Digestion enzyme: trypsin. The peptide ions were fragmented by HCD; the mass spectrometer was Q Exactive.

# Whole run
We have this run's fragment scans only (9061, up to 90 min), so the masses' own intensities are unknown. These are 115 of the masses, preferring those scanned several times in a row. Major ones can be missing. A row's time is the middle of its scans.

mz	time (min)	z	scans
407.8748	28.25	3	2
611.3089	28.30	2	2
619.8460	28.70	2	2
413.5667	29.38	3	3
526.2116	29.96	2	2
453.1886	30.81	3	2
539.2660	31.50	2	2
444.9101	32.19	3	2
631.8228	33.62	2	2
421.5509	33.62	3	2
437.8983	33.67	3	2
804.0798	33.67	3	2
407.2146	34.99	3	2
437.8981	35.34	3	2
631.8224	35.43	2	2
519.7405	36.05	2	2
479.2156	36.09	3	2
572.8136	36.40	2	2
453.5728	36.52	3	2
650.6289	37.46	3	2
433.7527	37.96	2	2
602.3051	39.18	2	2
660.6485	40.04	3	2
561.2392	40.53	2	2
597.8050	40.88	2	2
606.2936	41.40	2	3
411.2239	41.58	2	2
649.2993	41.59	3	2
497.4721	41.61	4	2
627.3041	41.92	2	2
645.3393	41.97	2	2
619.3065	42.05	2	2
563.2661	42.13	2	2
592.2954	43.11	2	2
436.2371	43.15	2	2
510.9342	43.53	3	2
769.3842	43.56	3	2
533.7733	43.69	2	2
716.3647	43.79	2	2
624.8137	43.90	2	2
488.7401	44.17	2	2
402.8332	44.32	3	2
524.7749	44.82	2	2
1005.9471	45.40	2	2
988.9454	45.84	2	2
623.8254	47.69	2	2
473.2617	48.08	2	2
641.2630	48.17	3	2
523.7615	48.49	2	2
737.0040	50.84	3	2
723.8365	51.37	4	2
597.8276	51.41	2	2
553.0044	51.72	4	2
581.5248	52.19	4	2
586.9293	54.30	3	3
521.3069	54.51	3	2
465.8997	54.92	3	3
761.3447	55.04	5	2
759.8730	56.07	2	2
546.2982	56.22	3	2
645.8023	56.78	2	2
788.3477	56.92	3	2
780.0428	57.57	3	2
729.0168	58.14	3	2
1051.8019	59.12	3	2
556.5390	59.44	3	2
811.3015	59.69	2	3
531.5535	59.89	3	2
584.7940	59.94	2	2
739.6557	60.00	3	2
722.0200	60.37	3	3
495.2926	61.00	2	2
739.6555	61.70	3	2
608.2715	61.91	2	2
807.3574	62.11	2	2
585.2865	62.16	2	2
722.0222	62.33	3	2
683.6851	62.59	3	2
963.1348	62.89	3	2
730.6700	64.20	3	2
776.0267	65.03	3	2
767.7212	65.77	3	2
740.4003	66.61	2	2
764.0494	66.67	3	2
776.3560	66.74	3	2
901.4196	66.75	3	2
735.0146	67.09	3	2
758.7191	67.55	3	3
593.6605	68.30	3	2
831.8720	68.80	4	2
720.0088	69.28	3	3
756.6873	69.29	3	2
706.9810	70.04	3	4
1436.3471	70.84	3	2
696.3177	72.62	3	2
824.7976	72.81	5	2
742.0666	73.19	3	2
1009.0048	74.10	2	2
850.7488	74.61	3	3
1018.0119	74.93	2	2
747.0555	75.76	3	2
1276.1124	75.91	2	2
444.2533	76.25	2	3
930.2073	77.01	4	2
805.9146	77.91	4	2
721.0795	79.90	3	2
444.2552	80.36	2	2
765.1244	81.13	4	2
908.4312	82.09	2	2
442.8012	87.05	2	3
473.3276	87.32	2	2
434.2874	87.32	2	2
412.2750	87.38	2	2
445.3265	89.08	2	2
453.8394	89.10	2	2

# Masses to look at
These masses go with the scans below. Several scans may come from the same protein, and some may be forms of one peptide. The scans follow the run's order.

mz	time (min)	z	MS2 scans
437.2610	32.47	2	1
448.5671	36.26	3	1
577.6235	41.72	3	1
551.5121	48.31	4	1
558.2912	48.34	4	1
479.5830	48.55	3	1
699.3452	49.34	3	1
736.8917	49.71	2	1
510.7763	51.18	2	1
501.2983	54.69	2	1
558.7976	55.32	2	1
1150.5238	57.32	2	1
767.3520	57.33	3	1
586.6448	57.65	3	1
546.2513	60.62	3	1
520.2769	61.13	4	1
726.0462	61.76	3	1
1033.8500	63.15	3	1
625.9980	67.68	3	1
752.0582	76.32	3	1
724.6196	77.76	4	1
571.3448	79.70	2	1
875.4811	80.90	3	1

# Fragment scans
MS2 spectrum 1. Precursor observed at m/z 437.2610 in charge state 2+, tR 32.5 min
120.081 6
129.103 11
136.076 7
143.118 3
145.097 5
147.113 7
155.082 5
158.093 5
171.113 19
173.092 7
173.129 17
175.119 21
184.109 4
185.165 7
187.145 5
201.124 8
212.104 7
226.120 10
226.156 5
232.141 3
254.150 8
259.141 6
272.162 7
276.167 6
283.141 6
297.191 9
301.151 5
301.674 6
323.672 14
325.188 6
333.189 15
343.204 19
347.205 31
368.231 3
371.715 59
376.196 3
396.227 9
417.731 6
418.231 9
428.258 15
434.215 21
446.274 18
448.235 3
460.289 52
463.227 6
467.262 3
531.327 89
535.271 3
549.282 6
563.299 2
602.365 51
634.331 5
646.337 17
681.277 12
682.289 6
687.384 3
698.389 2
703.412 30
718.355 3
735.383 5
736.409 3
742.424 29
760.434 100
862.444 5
Labelled peaks: y8 760.434 | y5 531.327 | y8-18^2+ 371.715 | y4 460.289 | y6 602.365 | y3 347.205 | y7 703.412 | y8-18 742.424 | y1 175.119 | b2 171.113 | p-18^2+ 428.258 | b5-18 396.227 | b3-18 254.150 | b3 272.162 | int(TA) 173.092 | b4-18 325.188 | y2 276.167 | y2-17 259.141 | int(TA-28) 145.097 | y1-17 158.093 | int(TA-18) 155.082 | int(GTAA) 301.151 | a2 143.118
Peptide: IGTAALATR
Conf.: 0.99

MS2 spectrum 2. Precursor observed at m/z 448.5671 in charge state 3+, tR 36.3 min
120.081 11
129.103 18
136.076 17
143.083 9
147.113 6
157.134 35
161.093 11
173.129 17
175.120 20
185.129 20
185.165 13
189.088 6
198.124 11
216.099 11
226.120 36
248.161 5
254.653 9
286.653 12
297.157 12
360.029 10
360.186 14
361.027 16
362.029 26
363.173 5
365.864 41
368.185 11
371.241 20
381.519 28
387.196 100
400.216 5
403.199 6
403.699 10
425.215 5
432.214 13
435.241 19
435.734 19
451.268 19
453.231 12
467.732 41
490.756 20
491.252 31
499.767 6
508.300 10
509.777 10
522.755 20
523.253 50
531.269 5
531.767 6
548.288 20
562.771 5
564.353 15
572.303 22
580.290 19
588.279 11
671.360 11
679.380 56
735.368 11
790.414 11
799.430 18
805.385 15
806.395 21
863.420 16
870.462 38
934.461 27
Labelled peaks: y10^3+ 387.196 | y9-17^2+ 523.253 | y8^2+ 467.732 | y8-64 870.462 | a2 157.134 | y8 934.461 | y4 572.303 | y6 806.395 | y3-64 371.241 | y10-64^2+ 548.288 | y1 175.120 | b2 185.129 | y3 435.241 | y10^2+ 580.290 | y8-64^2+ 435.734 | y7-64 799.430 | imm Y 136.076 | y7 863.420 | y7^2+ 432.214 | y4^2+ 286.653 | int(APQ) 297.157 | int(PQAGAY) 588.279 | y5^2+ 368.185 | y5 735.368 | y4-64 508.300 | y6^2+ 403.699 | y4-64^2+ 254.653 | y9-64^2+ 499.767 | y9^2+ 531.767 | y7-64^2+ 400.216 | int(PQAGA) 425.215
Peptide: LAPQAGAYHLM(ox)R
Conf.: 0.99

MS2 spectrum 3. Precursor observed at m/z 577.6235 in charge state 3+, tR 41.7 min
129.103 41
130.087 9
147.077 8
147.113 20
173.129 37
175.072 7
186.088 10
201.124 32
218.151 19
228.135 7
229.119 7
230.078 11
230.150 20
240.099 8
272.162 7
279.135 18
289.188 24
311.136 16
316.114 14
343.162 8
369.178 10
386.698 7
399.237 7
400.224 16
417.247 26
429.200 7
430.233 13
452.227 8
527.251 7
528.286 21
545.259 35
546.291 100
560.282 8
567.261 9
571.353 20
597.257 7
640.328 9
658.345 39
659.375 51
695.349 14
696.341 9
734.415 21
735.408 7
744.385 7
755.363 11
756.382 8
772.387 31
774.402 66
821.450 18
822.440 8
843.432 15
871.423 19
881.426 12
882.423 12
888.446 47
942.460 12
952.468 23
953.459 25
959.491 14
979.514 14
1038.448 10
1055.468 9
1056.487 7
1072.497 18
Labelled peaks: y5 546.291 | y7 774.402 | y6 659.375 | y8 888.446 | y1-18 129.103 | b6 658.345 | b5 545.259 | y2-17 201.124 | b7 772.387 | y4 417.247 | y3 289.188 | y5-18 528.286 | b2 230.150 | y1 147.113 | y2 218.151 | y8-17 871.423 | b10 1072.497 | y4-17 400.224 | b8 843.432 | int(AED) 316.114 | y9 959.491 | b4 430.233 | y9-17 942.460 | int(ND) 230.078 | b7-17 755.363 | int(NA) 186.088 | b10-17 1055.468 | y1-17 130.087 | b6-18 640.328 | int(DLN) 343.162 | int(DL) 229.119 | b5-18 527.251 | y4-18 399.237 | int(AEDL) 429.200 | b7^2+ 386.698 | int(LN) 228.135 | y3-17 272.162
Peptide: TKAEDLNANDIEQAAK
Conf.: 0.99

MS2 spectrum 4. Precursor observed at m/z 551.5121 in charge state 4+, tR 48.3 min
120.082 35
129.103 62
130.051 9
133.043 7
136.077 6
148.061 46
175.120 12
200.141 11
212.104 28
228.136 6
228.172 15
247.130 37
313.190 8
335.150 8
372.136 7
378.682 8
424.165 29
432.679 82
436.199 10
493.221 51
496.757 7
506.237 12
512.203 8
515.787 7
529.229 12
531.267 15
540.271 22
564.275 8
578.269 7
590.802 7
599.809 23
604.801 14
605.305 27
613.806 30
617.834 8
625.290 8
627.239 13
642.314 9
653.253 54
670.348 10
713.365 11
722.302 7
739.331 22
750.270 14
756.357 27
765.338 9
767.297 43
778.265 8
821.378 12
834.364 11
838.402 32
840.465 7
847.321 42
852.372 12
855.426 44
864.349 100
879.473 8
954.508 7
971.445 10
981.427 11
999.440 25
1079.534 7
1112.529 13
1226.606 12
Labelled peaks: y7 864.349 | y7^2+ 432.679 | y5 653.253 | y4 493.221 | y6 767.297 | y7-17 847.321 | imm F 120.082 | b11^2+ 613.806 | y7-17^2+ 424.165 | int(PN) 212.104 | int(PGDHVV) 605.305 | b10^2+ 540.271 | b2 228.172 | b10-18^2+ 531.267 | y6-17 750.270 | b11-18^2+ 604.801 | int(PGDHV) 506.237 | b11 1226.606 | y1 175.120 | y3 436.199 | b12^2+ 670.348 | y2 335.150 | b9^2+ 496.757 | imm C(cam) 133.043 | int(PNC(cam)) 372.136 | b10 1079.534
Peptide: VKPGDHVVC(cam)SFIPNC(cam)GTC(cam)R
Conf.: 0.98

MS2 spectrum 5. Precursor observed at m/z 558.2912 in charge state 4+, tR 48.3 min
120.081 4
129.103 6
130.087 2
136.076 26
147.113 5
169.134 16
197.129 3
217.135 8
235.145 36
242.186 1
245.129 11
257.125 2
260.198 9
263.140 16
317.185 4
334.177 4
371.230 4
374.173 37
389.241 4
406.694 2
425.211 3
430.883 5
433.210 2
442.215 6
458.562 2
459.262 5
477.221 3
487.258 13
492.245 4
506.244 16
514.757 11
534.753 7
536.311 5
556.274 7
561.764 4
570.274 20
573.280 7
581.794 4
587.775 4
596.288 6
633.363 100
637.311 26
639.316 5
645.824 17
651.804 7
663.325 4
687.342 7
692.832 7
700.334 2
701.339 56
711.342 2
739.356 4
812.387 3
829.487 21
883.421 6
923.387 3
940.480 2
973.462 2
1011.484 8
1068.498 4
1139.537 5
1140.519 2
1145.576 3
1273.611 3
Labelled peaks: y5 633.363 | b13^2+ 701.339 | int(PFE) 374.173 | a2 235.145 | b12^2+ 637.311 | imm Y 136.076 | y7 829.487 | int(PV-28) 169.134 | b2 263.140 | int(PFEI) 487.258 | b2-18 245.129 | y2 260.198 | b13-17^2+ 692.832 | b11^2+ 573.280 | y1-18 129.103 | y4 536.311 | y1 147.113 | y5^2+ 317.185 | y3 389.241 | y3-18 371.230 | b7 739.356 | imm F 120.081 | b3 334.177 | int(PHTAQQ) 663.325 | b12 1273.611 | b12^3+ 425.211 | int(PV) 197.129 | int(QQ) 257.125 | b9 973.462 | y1-17 130.087 | y17-17^2+ 940.480 | y2-18 242.186
Peptide: VYAGPNHPHTAQQPVPFEIK
Conf.: 0.99

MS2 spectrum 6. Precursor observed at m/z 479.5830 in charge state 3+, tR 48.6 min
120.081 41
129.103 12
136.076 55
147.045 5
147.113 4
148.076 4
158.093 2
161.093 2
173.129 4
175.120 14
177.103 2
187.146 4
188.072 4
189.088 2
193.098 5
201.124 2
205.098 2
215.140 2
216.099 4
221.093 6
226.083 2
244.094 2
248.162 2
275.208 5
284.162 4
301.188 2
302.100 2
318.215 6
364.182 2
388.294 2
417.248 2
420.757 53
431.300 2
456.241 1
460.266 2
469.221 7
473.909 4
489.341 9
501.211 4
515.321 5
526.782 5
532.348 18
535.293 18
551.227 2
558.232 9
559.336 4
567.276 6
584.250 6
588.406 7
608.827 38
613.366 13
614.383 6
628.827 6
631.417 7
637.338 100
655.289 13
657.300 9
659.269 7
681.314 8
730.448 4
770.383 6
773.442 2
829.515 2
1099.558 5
Labelled peaks: y11^2+ 637.338 | imm Y 136.076 | y7^2+ 420.757 | imm F 120.081 | y10^2+ 608.827 | y9^2+ 535.293 | y1 175.120 | y5 613.366 | b2 221.093 | y11-17^2+ 628.827 | y9-17^2+ 526.782 | a2 193.098 | p-17^3+ 473.909 | y1-17 158.093 | int(GF-28) 177.103 | int(GF) 205.098 | y3 417.248
Peptide: YGFNDARPVLER
Conf.: 0.99
Probable second peptide in the scan: HIMGQNVADYMR (3+), giving y3 469.221 | b5 567.276 | y4 584.250 | y5 655.289 | b6 681.314

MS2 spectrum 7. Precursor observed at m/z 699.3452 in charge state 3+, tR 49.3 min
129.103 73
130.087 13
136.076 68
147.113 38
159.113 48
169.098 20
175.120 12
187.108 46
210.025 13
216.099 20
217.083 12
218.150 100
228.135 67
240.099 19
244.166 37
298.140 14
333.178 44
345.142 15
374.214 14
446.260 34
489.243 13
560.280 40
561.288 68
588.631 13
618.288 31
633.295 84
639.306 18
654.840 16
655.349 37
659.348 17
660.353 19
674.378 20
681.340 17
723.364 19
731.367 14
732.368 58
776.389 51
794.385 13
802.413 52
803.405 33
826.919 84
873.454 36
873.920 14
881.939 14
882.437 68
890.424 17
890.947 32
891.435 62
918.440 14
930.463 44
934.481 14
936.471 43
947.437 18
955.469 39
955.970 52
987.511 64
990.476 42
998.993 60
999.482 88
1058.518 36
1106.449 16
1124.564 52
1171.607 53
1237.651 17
Labelled peaks: y2 218.150 | y15^2+ 826.919 | y1-18 129.103 | y5 561.288 | b16^2+ 882.437 | y9 987.511 | y18^2+ 998.993 | y17^2+ isotope 955.970 | y10 1124.564 | y14^2+ 776.389 | a2 159.113 | b2 187.108 | y3 333.178 | y18-17^2+ 990.476 | y17^2+ 955.469 | y1 147.113 | y8 873.454 | y4 446.260 | y16^2+ 890.947 | int(TN) 216.099 | b2-18 169.098 | y6 674.378 | y11 1237.651 | y12^2+ 654.840 | int(SEQ) 345.142 | b3-18 298.140 | b16-17^2+ 873.920 | y16-18^2+ 881.939 | y1-17 130.087 | int(SE) 217.083
Peptide: VSEQTNEALHNAQIDLDAK
Conf.: 0.99
Probable second peptide in the scan: VQIQQAIEDAQR (2+), giving y1 175.120 | b2 228.135 | y3 374.214 | y4 489.243 | y5 618.288 | y6 731.367 | y8 930.463 | y9 1058.518 | y10 1171.607

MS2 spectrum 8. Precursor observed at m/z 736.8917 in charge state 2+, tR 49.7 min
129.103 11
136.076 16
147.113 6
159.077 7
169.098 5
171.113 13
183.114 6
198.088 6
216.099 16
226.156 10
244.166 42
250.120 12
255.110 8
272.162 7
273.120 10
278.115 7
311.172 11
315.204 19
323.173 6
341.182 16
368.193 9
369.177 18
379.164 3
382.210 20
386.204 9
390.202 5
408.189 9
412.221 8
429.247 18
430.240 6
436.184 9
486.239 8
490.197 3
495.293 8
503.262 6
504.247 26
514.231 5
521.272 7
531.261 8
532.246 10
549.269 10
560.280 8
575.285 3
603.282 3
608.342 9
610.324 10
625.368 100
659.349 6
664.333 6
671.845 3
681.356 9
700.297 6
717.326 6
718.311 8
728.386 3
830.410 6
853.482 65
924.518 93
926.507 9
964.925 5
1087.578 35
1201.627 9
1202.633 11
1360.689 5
Labelled peaks: y6 625.368 | y9 924.518 | y8 853.482 | y2 244.166 | y10 1087.578 | int(PVNA) 382.210 | y3 315.204 | y4 429.247 | b4-17 369.177 | int(TN) 216.099 | imm Y 136.076 | b2 171.113 | int(NY-28) 250.120 | y11 isotope 1202.633 | int(PVN) 311.172 | y1-18 129.103 | int(GTN) 273.120 | y2-18 226.156 | b5 549.269 | b5-17 532.246 | b4-18 368.193 | y11 1201.627 | y6-17 608.342 | b4 386.204 | int(GTNY) 436.184 | y4-17 412.221 | b5-18 531.261 | int(GTN-18) 255.110 | b7-17 718.311 | b3 272.162 | int(NY) 278.115 | a5 521.272 | int(GT) 159.077 | y1 147.113 | b8-18 830.410 | int(TN-18) 198.088 | b7-18 717.326 | int(AP) 169.098 | b6-17 603.282 | int(TNY) 379.164 | p-17^2+ 728.386
Peptide: IGTNYADLPVNAPK
Conf.: 0.99

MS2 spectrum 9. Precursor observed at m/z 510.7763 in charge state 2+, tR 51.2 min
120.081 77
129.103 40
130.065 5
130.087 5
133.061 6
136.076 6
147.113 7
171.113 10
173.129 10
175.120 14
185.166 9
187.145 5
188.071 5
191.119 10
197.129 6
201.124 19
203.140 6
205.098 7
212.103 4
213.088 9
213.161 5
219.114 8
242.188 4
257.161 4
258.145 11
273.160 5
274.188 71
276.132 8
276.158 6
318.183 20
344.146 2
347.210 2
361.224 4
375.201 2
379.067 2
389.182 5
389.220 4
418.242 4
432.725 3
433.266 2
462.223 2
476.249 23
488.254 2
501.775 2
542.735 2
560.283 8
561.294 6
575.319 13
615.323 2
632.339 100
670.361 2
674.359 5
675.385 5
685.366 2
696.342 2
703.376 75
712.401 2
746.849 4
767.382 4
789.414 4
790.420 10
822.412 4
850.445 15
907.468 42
Labelled peaks: b7 632.339 | imm F 120.081 | y7 703.376 | y2 274.188 | y9 907.468 | y4 476.249 | b3 318.183 | y8 850.445 | y1 175.120 | y5 575.319 | b2 171.113 | int(FA-28) 191.119 | int(FA) 219.114 | int(GF) 205.098 | y2-17 257.161 | b4 389.220 | a4 361.224 | y7-18 685.366 | p-18^2+ 501.775
Peptide: LGFAGVSDVR
Conf.: 0.99

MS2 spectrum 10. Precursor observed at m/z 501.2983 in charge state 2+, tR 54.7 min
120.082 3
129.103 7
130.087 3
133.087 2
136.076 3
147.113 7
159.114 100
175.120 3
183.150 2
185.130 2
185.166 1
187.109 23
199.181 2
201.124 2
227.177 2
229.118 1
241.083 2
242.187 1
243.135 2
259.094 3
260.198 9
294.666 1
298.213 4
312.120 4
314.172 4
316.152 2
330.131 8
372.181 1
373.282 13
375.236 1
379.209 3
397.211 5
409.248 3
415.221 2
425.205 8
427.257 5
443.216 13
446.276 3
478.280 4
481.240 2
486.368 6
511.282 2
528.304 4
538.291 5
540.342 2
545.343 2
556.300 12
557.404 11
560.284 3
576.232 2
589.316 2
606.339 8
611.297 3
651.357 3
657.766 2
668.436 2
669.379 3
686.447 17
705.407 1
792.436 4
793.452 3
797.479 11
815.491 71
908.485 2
Labelled peaks: a2 159.114 | y7 815.491 | b2 187.109 | y6 686.447 | y3 373.282 | int(EEAL) 443.216 | y7-18 797.479 | y5 557.404 | y2 260.198 | int(EEA) 330.131 | y1-18 129.103 | y1 147.113 | y4 486.368 | int(EALL) 427.257 | int(EEA-18) 312.120 | int(EAL) 314.172 | int(ALL) 298.213 | int(EE) 259.094 | y1-17 130.087 | int(VE-28) 201.124 | int(AL) 185.130 | int(LL) 227.177 | int(LL-28) 199.181 | int(EE-18) 241.083 | b3 316.152 | y6-18 668.436 | int(VE) 229.118 | y2-18 242.187
Peptide: SVEEALLIK
Conf.: 0.99

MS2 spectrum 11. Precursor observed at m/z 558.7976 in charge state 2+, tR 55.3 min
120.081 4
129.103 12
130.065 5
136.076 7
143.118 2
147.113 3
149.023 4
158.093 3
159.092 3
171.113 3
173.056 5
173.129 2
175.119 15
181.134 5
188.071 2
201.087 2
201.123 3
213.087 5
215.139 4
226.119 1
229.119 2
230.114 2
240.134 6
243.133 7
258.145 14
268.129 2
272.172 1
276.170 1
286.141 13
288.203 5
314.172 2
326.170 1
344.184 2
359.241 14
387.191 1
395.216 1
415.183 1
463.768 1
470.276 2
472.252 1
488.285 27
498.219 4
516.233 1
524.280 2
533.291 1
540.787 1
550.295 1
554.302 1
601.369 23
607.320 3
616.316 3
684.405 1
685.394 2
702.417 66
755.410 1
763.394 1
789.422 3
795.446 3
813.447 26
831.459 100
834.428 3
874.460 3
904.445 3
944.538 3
Labelled peaks: y7 831.459 | y6 702.417 | y4 488.285 | y7-18 813.447 | y5 601.369 | y1 175.119 | y3 359.241 | a3 258.145 | b3 286.141 | int(IE) 243.133 | b2 173.056 | y2 288.203 | b5-18 498.219 | int(TI) 215.139 | y1-17 158.093 | y8 944.538 | int(GI) 171.113 | int(EA) 201.087 | y6-17 685.394 | int(GI-28) 143.118 | y4-18 470.276 | b3-18 268.129 | int(IEA) 314.172 | int(IET) 344.184 | b4 415.183 | int(IET-18) 326.170 | b5 516.233 | y6-18 684.405 | a4 387.191 | y8-18^2+ 463.768
Peptide: DGIETIEAIR
Conf.: 0.99

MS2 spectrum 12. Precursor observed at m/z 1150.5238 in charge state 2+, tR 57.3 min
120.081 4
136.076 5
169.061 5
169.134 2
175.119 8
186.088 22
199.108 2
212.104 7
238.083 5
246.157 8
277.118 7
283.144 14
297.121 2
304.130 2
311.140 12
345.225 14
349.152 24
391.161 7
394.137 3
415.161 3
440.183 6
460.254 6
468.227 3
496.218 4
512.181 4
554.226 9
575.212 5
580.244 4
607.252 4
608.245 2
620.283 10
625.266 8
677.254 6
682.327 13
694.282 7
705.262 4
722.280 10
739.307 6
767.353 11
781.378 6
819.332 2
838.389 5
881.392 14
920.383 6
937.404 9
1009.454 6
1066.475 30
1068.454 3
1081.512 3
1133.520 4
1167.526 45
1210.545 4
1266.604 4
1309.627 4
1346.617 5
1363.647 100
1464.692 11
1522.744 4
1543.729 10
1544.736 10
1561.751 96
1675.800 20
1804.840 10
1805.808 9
Labelled peaks: y12 1363.647 | y14 1561.751 | y10 1167.526 | y9 1066.475 | b3 349.152 | b2 186.088 | y15 1675.800 | y3 345.225 | int(YF-28) 283.144 | y7 881.392 | y12^2+ 682.327 | int(YF) 311.140 | y13 1464.692 | y6 767.353 | b6-17 722.280 | y5 620.283 | y14-17 1544.736 | y14-18 1543.729 | y16 1804.840 | int(YFEN) 554.226 | b8 937.404 | y1 175.119 | b5 625.266 | y2 246.157 | int(NP) 212.104 | int(FE) 277.118 | int(FEN) 391.161 | b6 739.307 | b8-17 920.383 | int(YFE) 440.183 | y8 1009.454 | y4 460.254 | y14^2+ 781.378 | y12-17 1346.617 | b2-17 169.061 | imm Y 136.076 | y11 1266.604 | imm F 120.081 | b4 496.218 | b5-18 607.252 | b10 1133.520 | a4 468.227 | int(PT) 199.108 | b7-17 819.332
Peptide: GQYFENPTPVTGQNFC(cam)DVAR
Conf.: 0.99

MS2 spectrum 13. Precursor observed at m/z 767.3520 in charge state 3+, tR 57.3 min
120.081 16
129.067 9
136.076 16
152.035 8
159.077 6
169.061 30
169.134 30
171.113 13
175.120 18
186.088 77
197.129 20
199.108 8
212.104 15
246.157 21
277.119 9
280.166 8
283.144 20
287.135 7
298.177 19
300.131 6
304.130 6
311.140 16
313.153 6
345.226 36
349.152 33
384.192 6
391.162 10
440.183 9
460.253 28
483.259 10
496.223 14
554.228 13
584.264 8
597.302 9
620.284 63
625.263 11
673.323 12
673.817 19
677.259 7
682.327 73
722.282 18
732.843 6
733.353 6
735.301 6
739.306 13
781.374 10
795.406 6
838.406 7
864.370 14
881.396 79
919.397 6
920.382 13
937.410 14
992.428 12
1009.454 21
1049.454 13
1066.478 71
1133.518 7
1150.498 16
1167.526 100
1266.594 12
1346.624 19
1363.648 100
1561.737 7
The same neutral mass as scan 12, in a different charge state and at about the same time. The peaks in common include that scan's y8, y9, y10, y11, y12, y12^2+, y14 and y14^2+.
Labelled peaks: y10 1167.526 | y12 1363.648 | y7 881.396 | b2 186.088 | y12^2+ 682.327 | y9 1066.478 | y5 620.284 | y3 345.226 | b3 349.152 | int(PV-28) 169.134 | b2-17 169.061 | y4 460.253 | y8 1009.454 | y2 246.157 | int(PV) 197.129 | int(YF-28) 283.144 | int(TPV) 298.177 | y12-17 1346.624 | y12-17^2+ 673.817 | b6-17 722.282 | y1 175.120 | imm Y 136.076 | imm F 120.081 | y10-17 1150.498 | int(YF) 311.140 | int(NP) 212.104 | b4 496.223 | b8 937.410 | y7-17 864.370 | y9-17 1049.454 | b6 739.306 | b8-17 920.382 | int(YFEN) 554.228 | int(VA) 171.113 | y12-18^2+ 673.323 | y8-17 992.428 | y11 1266.594 | b5 625.263 | y14^2+ 781.374 | int(FEN) 391.162 | int(PVTGQ) 483.259 | int(FE) 277.119 | int(YFE) 440.183 | int(PVTGQN) 597.302 | int(PT) 199.108 | y10^2+ 584.264 | int(TPV-18) 280.166 | int(TGQ) 287.135 | y15^2+ 838.406 | y14 1561.737 | int(TG) 159.077 | int(NPT) 313.153 | b8-18 919.397 | int(GQN) 300.131
Peptide: GQYFENPTPVTGQNFC(cam)DVAR
Conf.: 0.99

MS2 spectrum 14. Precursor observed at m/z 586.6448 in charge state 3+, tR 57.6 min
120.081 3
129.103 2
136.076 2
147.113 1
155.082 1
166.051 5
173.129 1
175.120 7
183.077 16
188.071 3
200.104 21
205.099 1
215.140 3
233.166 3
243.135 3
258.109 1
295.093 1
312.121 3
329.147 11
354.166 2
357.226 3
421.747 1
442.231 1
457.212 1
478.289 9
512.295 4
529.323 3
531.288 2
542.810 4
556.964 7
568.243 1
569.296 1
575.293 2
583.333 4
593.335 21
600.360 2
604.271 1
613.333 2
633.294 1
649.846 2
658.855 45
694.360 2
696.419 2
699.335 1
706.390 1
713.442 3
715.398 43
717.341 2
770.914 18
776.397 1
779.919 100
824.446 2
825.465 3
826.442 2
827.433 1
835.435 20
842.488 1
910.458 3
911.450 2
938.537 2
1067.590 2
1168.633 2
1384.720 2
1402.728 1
Labelled peaks: y13^2+ 779.919 | y11^2+ 658.855 | y12^2+ 715.398 | b2 200.104 | y10^2+ 593.335 | y14-17^2+ 835.435 | y13-18^2+ 770.914 | b2-17 183.077 | b3 329.147 | y8^2+ 478.289 | y1 175.120 | y4-17 512.295 | y9^2+ 542.810 | y5-17 583.333 | y6 713.442 | int(EI-28) 215.140 | b3-17 312.121 | y4 529.323 | y6^2+ 357.226 | int(EI) 243.135 | y7-17 825.465 | y8-17 938.537 | y6-17 696.419 | y5 600.360 | y11-18^2+ 649.846 | y9-17 1067.590 | y10-17 1168.633 | y12-18^2+ 706.390 | y7 842.488 | int(QE) 258.109 | b4 442.231 | y7^2+ 421.747
Peptide: AQEIMTELEIAPTRR
Conf.: 0.99

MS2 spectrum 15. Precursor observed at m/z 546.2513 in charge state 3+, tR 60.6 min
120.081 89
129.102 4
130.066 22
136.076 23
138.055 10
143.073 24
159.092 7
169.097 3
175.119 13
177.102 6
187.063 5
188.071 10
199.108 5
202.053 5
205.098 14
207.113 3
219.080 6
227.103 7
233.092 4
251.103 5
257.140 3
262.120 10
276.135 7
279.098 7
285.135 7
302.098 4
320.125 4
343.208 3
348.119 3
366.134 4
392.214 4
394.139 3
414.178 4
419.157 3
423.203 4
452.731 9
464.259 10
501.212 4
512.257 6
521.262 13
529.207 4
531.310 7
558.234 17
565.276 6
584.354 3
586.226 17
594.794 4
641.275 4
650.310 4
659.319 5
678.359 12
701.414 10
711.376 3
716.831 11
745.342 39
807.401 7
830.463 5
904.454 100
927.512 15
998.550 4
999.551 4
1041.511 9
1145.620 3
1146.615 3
Labelled peaks: y7 904.454 | imm F 120.081 | y12^2+ 745.342 | b2 205.098 | y8^2+ 521.262 | y1 175.119 | y5 678.359 | y11^2+ 716.831 | y8 1041.511 | y7^2+ 452.731 | int(QF) 276.135 | y6 807.401 | int(FH) 285.135 | int(PE) 227.103 | a2 177.102 | y4 565.276 | y8-18^2+ 512.257 | y10^2+ 659.319 | int(PE-28) 199.108 | int(GDE) 302.098 | y10-18^2+ 650.310 | y9^2+ 594.794 | int(DEFH) 529.207 | b3 320.125 | int(EFH) 414.178 | int(FH-28) 257.140
Peptide: FGDEFHPELQFDR
Conf.: 0.99

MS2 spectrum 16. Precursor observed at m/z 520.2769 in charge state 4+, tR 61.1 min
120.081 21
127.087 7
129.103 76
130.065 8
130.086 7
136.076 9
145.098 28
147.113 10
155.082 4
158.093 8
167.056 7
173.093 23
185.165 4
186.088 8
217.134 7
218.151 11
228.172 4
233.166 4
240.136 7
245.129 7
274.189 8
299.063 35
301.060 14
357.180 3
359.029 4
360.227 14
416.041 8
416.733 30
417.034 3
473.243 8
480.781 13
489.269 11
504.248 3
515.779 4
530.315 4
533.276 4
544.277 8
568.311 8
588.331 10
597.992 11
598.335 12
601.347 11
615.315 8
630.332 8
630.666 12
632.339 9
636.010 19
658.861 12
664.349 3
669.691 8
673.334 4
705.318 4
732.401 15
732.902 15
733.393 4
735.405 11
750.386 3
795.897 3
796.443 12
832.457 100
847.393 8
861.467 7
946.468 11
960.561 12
Labelled peaks: y8 832.457 | y1-18 129.103 | y8^2+ 416.733 | y3^2+ 145.098 | b2 173.093 | imm F 120.081 | y18^3+ 636.010 | y14^2+ isotope 732.902 | y14^2+ 732.401 | y4 360.227 | y9^2+ 480.781 | y13^2+ 658.861 | y9 960.561 | y15^2+ 796.443 | y12^2+ 601.347 | y7 735.405 | y17^3+ 597.992 | y2 218.151 | y5 489.269 | y1 147.113 | y6 588.331 | int(PFVEA) 544.277 | int(NA-28) 158.093 | b6 615.315 | int(PFVE) 473.243 | y19^3+ 669.691 | int(NA) 186.088 | y1-17 130.086 | int(PF-28) 217.134 | int(PF) 245.129 | b2-18 155.082 | int(VK) 228.172 | y10^2+ 530.315 | p-18^4+ 515.779 | int(DAAV) 357.180
Peptide: ATNAEKFDAAVKPFVEAAAK
Conf.: 0.99

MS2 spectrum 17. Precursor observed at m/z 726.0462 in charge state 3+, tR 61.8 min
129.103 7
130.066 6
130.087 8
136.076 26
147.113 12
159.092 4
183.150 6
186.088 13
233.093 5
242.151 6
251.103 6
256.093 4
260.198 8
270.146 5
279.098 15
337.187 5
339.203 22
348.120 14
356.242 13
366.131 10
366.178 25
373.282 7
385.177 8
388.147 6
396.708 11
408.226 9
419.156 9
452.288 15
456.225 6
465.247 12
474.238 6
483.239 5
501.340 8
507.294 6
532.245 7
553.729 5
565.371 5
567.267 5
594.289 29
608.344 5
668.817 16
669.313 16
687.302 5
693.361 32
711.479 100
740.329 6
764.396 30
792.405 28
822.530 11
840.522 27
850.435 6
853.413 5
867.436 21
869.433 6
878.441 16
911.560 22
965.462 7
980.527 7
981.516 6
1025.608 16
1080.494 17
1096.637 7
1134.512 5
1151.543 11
Labelled peaks: y6 711.479 | b6 693.361 | b7 764.396 | b5 594.289 | y7 840.522 | b3 366.178 | y8 911.560 | int(PIQ) 339.203 | b10 1080.494 | b13^2+ isotope 669.313 | y9 1025.608 | b13^2+ 668.817 | b8 878.441 | int(PIQI) 452.288 | int(AN) 186.088 | y6^2+ 356.242 | b4 465.247 | y1 147.113 | b11 1151.543 | y1-17 130.087 | y2 260.198 | y4 501.340 | y3 373.282 | y1-18 129.103 | b10-17^2+ 532.245 | y10 1096.637 | b9 965.462 | int(ANSD) 388.147 | int(IQ) 242.151 | b9-18^2+ 474.238 | int(PIQIL) 565.371 | b11-17 1134.512 | b11-18^2+ 567.267 | b9^2+ 483.239
Peptide: DLHVEVANSDANAEPIQILK
Conf.: 0.99

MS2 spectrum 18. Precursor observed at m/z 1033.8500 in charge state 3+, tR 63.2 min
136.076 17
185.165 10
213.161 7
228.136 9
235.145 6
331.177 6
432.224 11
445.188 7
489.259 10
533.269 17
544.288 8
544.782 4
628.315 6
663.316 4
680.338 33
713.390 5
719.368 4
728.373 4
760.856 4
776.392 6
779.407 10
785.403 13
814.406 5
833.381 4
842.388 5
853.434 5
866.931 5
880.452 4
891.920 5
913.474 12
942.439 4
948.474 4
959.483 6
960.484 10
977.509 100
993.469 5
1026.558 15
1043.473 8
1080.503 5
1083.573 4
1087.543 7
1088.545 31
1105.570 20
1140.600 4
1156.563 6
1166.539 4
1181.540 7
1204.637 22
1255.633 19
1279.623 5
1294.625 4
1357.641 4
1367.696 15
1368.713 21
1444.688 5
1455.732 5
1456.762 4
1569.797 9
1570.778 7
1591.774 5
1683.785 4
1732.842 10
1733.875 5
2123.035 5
Labelled peaks: y9 977.509 | y6 680.338 | y10-17 1088.545 | y11 1204.637 | b14 1368.713 | y10 1105.570 | b13 1255.633 | y5 533.269 | imm Y 136.076 | y12 1367.696 | b10 1026.558 | b17^2+ 785.403 | b9 913.474 | y4 432.224 | y9-17 960.484 | y7 779.407 | a2 185.165 | y9^2+ 489.259 | b18 1732.842 | b17 1569.797 | int(VQ) 228.136 | y10-18^2+ 544.288 | y14-17 1570.778 | b2 213.161 | y10-18 1087.543 | y9-18 959.483 | b13^2+ 628.315 | b17-18^2+ 776.392 | b18^2+ 866.931 | b21 2123.035 | b15 1455.732 | b7 713.390 | y15-17^2+ 814.406 | y10-17^2+ 544.782 | b11 1083.573 | b15-18^2+ 719.368 | y6-17 663.316 | y8 880.452 | b15^2+ 728.373 | b19^2+ 948.474 | b12 1140.600
Peptide: VITGGERAELGGDLSGGYYVQPTVFTGNNK
Conf.: 0.99

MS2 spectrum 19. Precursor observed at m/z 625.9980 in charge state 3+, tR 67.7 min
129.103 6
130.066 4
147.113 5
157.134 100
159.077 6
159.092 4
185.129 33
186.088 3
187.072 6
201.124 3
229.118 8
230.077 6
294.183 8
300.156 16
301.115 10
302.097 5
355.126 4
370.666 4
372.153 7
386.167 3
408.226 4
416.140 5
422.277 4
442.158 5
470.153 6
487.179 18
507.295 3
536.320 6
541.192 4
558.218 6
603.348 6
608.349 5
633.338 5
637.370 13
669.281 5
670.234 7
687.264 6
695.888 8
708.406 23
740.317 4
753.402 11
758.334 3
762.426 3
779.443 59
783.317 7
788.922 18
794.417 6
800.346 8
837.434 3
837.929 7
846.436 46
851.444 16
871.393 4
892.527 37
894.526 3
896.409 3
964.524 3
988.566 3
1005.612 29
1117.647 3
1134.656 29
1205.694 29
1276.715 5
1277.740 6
Labelled peaks: a2 157.134 | y7 779.443 | y16^2+ 846.436 | y8 892.527 | b2 185.129 | y10 1134.656 | y11 1205.694 | y9 1005.612 | y6 708.406 | y15^2+ 788.922 | b3 300.156 | y5 637.370 | y14^2+ 753.402 | int(ADN) 301.115 | int(LD) 229.118 | y13^2+ 695.888 | y2 294.183 | y16-17^2+ 837.929 | int(ADNA) 372.153 | int(DA-28) 159.077 | y4 536.320 | int(DN) 230.077 | y11^2+ 603.348 | int(DA) 187.072 | y1-18 129.103 | int(DADN) 416.140 | y1 147.113 | int(DAD) 302.097 | y3 422.277 | y16-18^2+ 837.434 | int(NA) 186.088 | int(NAAE) 386.167 | int(LD-28) 201.124
Peptide: ALDADNAAELIAATNKFK
Conf.: 0.99

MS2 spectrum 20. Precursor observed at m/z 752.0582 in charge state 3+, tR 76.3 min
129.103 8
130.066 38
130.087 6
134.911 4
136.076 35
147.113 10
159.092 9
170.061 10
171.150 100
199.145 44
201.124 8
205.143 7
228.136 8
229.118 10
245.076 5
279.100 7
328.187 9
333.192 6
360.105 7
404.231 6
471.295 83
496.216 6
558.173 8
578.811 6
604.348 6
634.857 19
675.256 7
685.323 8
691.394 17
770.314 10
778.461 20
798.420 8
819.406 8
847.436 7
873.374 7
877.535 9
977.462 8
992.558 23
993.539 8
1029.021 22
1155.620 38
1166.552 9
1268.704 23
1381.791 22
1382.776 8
Labelled peaks: a2 171.150 | y5 471.295 | b2 199.145 | y11 1155.620 | imm Y 136.076 | y12 1268.704 | y10 992.558 | y13 1381.791 | y8 778.461 | y12^2+ 634.857 | y13^2+ 691.394 | int(VE) 229.118 | y1 147.113 | b3 328.187 | y9 877.535 | int(VE-28) 201.124 | y1-18 129.103 | int(GAV) 228.136 | int(YD) 279.100 | int(DED) 360.105 | y1-17 130.087 | int(DE) 245.076
Peptide: VVESDEDVLLYDVGHIPGAVK
Conf.: 0.99

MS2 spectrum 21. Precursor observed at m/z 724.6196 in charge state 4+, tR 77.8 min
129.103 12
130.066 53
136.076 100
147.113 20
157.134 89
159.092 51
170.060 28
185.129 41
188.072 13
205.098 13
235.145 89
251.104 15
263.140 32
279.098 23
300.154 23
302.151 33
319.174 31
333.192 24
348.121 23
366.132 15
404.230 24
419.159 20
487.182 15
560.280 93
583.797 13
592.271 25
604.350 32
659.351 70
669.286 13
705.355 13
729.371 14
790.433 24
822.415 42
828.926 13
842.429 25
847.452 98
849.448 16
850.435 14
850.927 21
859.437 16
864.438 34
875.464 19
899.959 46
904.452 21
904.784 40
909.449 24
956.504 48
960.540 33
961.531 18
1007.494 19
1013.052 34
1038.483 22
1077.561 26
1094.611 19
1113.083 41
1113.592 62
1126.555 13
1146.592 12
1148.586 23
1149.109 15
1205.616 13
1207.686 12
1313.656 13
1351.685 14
Relative to scan 19, the neutral mass is about 1019.48 Da heavier. The peaks in common include scan 19's b2 and b3. Moved by the same mass, divided by the ion's charge: that scan's y2 to 1313.656 (y12 here), y11^2+ to 1113.083 (y21^2+ here), y13^2+ to 1205.616 (y23^2+ here).
Labelled peaks: a2 157.134 | y21^2+ isotope 1113.592 | y18^2+ 956.504 | y17^2+ 899.959 | b2 185.129 | y21^2+ 1113.083 | y26^3+ isotope 904.784 | y19^2+ 1013.052 | y16^2+ 864.438 | y3-17 302.151 | y3 319.174 | y20^2+ 1077.561 | y6 592.271 | y24^3+ 842.429 | y9 909.449 | b3 300.154 | y10 1038.483 | y26^3+ 904.452 | y12 1313.656 | y7 705.355 | y15^2+ 828.926 | y23^2+ 1205.616 | y11^2+ 583.797
Peptide: ALDADNAAELIAATNKFKEGFIASDGSR
Conf.: 0.99

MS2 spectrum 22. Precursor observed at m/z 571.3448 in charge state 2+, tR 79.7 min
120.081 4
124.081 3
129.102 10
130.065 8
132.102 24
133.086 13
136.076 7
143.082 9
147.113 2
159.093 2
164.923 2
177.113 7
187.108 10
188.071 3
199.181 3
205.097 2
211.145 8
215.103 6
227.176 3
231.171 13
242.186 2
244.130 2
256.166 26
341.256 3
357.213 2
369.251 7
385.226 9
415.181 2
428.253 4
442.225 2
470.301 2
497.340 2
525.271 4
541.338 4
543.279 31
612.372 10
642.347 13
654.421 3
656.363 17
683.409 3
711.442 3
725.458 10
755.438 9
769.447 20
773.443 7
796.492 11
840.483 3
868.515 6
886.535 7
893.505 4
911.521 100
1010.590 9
Labelled peaks: b9 911.521 | b3 256.166 | y1 132.102 | y2 231.171 | b8 796.492 | b6 612.372 | b7 725.458 | int(DV-28) 187.108 | b2 143.082 | y7-18 755.438 | b10 1010.590 | y7 773.443 | b4 369.251 | y8-18 868.515 | int(DV) 215.103 | b9-18 893.505 | int(KDLA) 428.253 | int(LL-28) 199.181 | a4 341.256 | int(LL) 227.176 | int(LK) 242.186 | int(DLAD) 415.181 | int(LLKD) 470.301 | int(LKD) 357.213 | int(KD) 244.130
Peptide: AALLKDLADVL
Conf.: 0.99

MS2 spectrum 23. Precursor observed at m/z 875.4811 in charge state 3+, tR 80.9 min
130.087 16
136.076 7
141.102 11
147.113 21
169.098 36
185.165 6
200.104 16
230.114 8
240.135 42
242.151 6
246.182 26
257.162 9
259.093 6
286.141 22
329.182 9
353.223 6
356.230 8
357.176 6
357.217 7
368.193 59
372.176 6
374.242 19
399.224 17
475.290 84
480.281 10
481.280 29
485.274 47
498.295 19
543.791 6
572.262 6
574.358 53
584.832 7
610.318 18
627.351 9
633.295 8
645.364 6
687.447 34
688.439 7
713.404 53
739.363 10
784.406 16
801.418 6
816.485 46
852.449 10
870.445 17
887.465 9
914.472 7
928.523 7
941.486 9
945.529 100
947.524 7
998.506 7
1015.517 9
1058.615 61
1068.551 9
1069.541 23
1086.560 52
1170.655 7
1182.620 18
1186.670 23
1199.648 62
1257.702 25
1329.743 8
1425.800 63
Labelled peaks: y8 945.529 | y4 475.290 | y13 1425.800 | b12 1199.648 | y9 1058.615 | int(PAAQ) 368.193 | y13^2+ 713.404 | y5 574.358 | b11 1086.560 | y7 816.485 | int(PAA) 240.135 | int(PA) 169.098 | y6 687.447 | int(PAAQL) 481.280 | y2 246.182 | y11 1257.702 | b11-17 1069.541 | y10 1186.670 | b3 286.141 | y1 147.113 | b5 498.295 | y3 374.242 | int(PAAQLE) 610.318 | b12-17 1182.620 | b4 399.224 | b8-17 870.445 | int(QA) 200.104 | y1-17 130.087 | int(PA-28) 141.102 | b5-18 480.281 | b8 887.465 | int(VTQ) 329.182 | b10 1015.517 | b9-17 941.486 | b11-18 1068.551 | b6-18 627.351 | int(TQ) 230.114 | y3-18 356.230 | y3-17 357.217 | y10-18^2+ 584.832 | b10-17 998.506 | b6 645.364 | int(ALPA) 353.223 | int(QL) 242.151 | int(LEE) 372.176 | int(EE) 259.093
Peptide: EGVLVFNQAGALPAAQLEELVTQVK
Conf.: 0.98

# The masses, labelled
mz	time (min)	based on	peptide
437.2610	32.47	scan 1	IGTAALATR
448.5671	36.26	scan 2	LAPQAGAYHLM(ox)R
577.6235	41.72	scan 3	TKAEDLNANDIEQAAK
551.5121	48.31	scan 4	VKPGDHVVC(cam)SFIPNC(cam)GTC(cam)R
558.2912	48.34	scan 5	VYAGPNHPHTAQQPVPFEIK
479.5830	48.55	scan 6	YGFNDARPVLER
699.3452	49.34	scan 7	VSEQTNEALHNAQIDLDAK
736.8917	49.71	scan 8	IGTNYADLPVNAPK
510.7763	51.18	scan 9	LGFAGVSDVR
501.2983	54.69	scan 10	SVEEALLIK
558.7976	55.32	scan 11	DGIETIEAIR
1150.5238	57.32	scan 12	GQYFENPTPVTGQNFC(cam)DVAR
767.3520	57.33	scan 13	GQYFENPTPVTGQNFC(cam)DVAR
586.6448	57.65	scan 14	AQEIMTELEIAPTRR
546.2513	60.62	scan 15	FGDEFHPELQFDR
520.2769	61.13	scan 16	ATNAEKFDAAVKPFVEAAAK
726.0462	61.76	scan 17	DLHVEVANSDANAEPIQILK
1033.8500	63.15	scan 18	VITGGERAELGGDLSGGYYVQPTVFTGNNK
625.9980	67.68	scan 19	ALDADNAAELIAATNKFK
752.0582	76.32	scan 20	VVESDEDVLLYDVGHIPGAVK
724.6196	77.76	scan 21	ALDADNAAELIAATNKFKEGFIASDGSR
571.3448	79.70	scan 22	AALLKDLADVL
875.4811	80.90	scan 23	EGVLVFNQAGALPAAQLEELVTQVK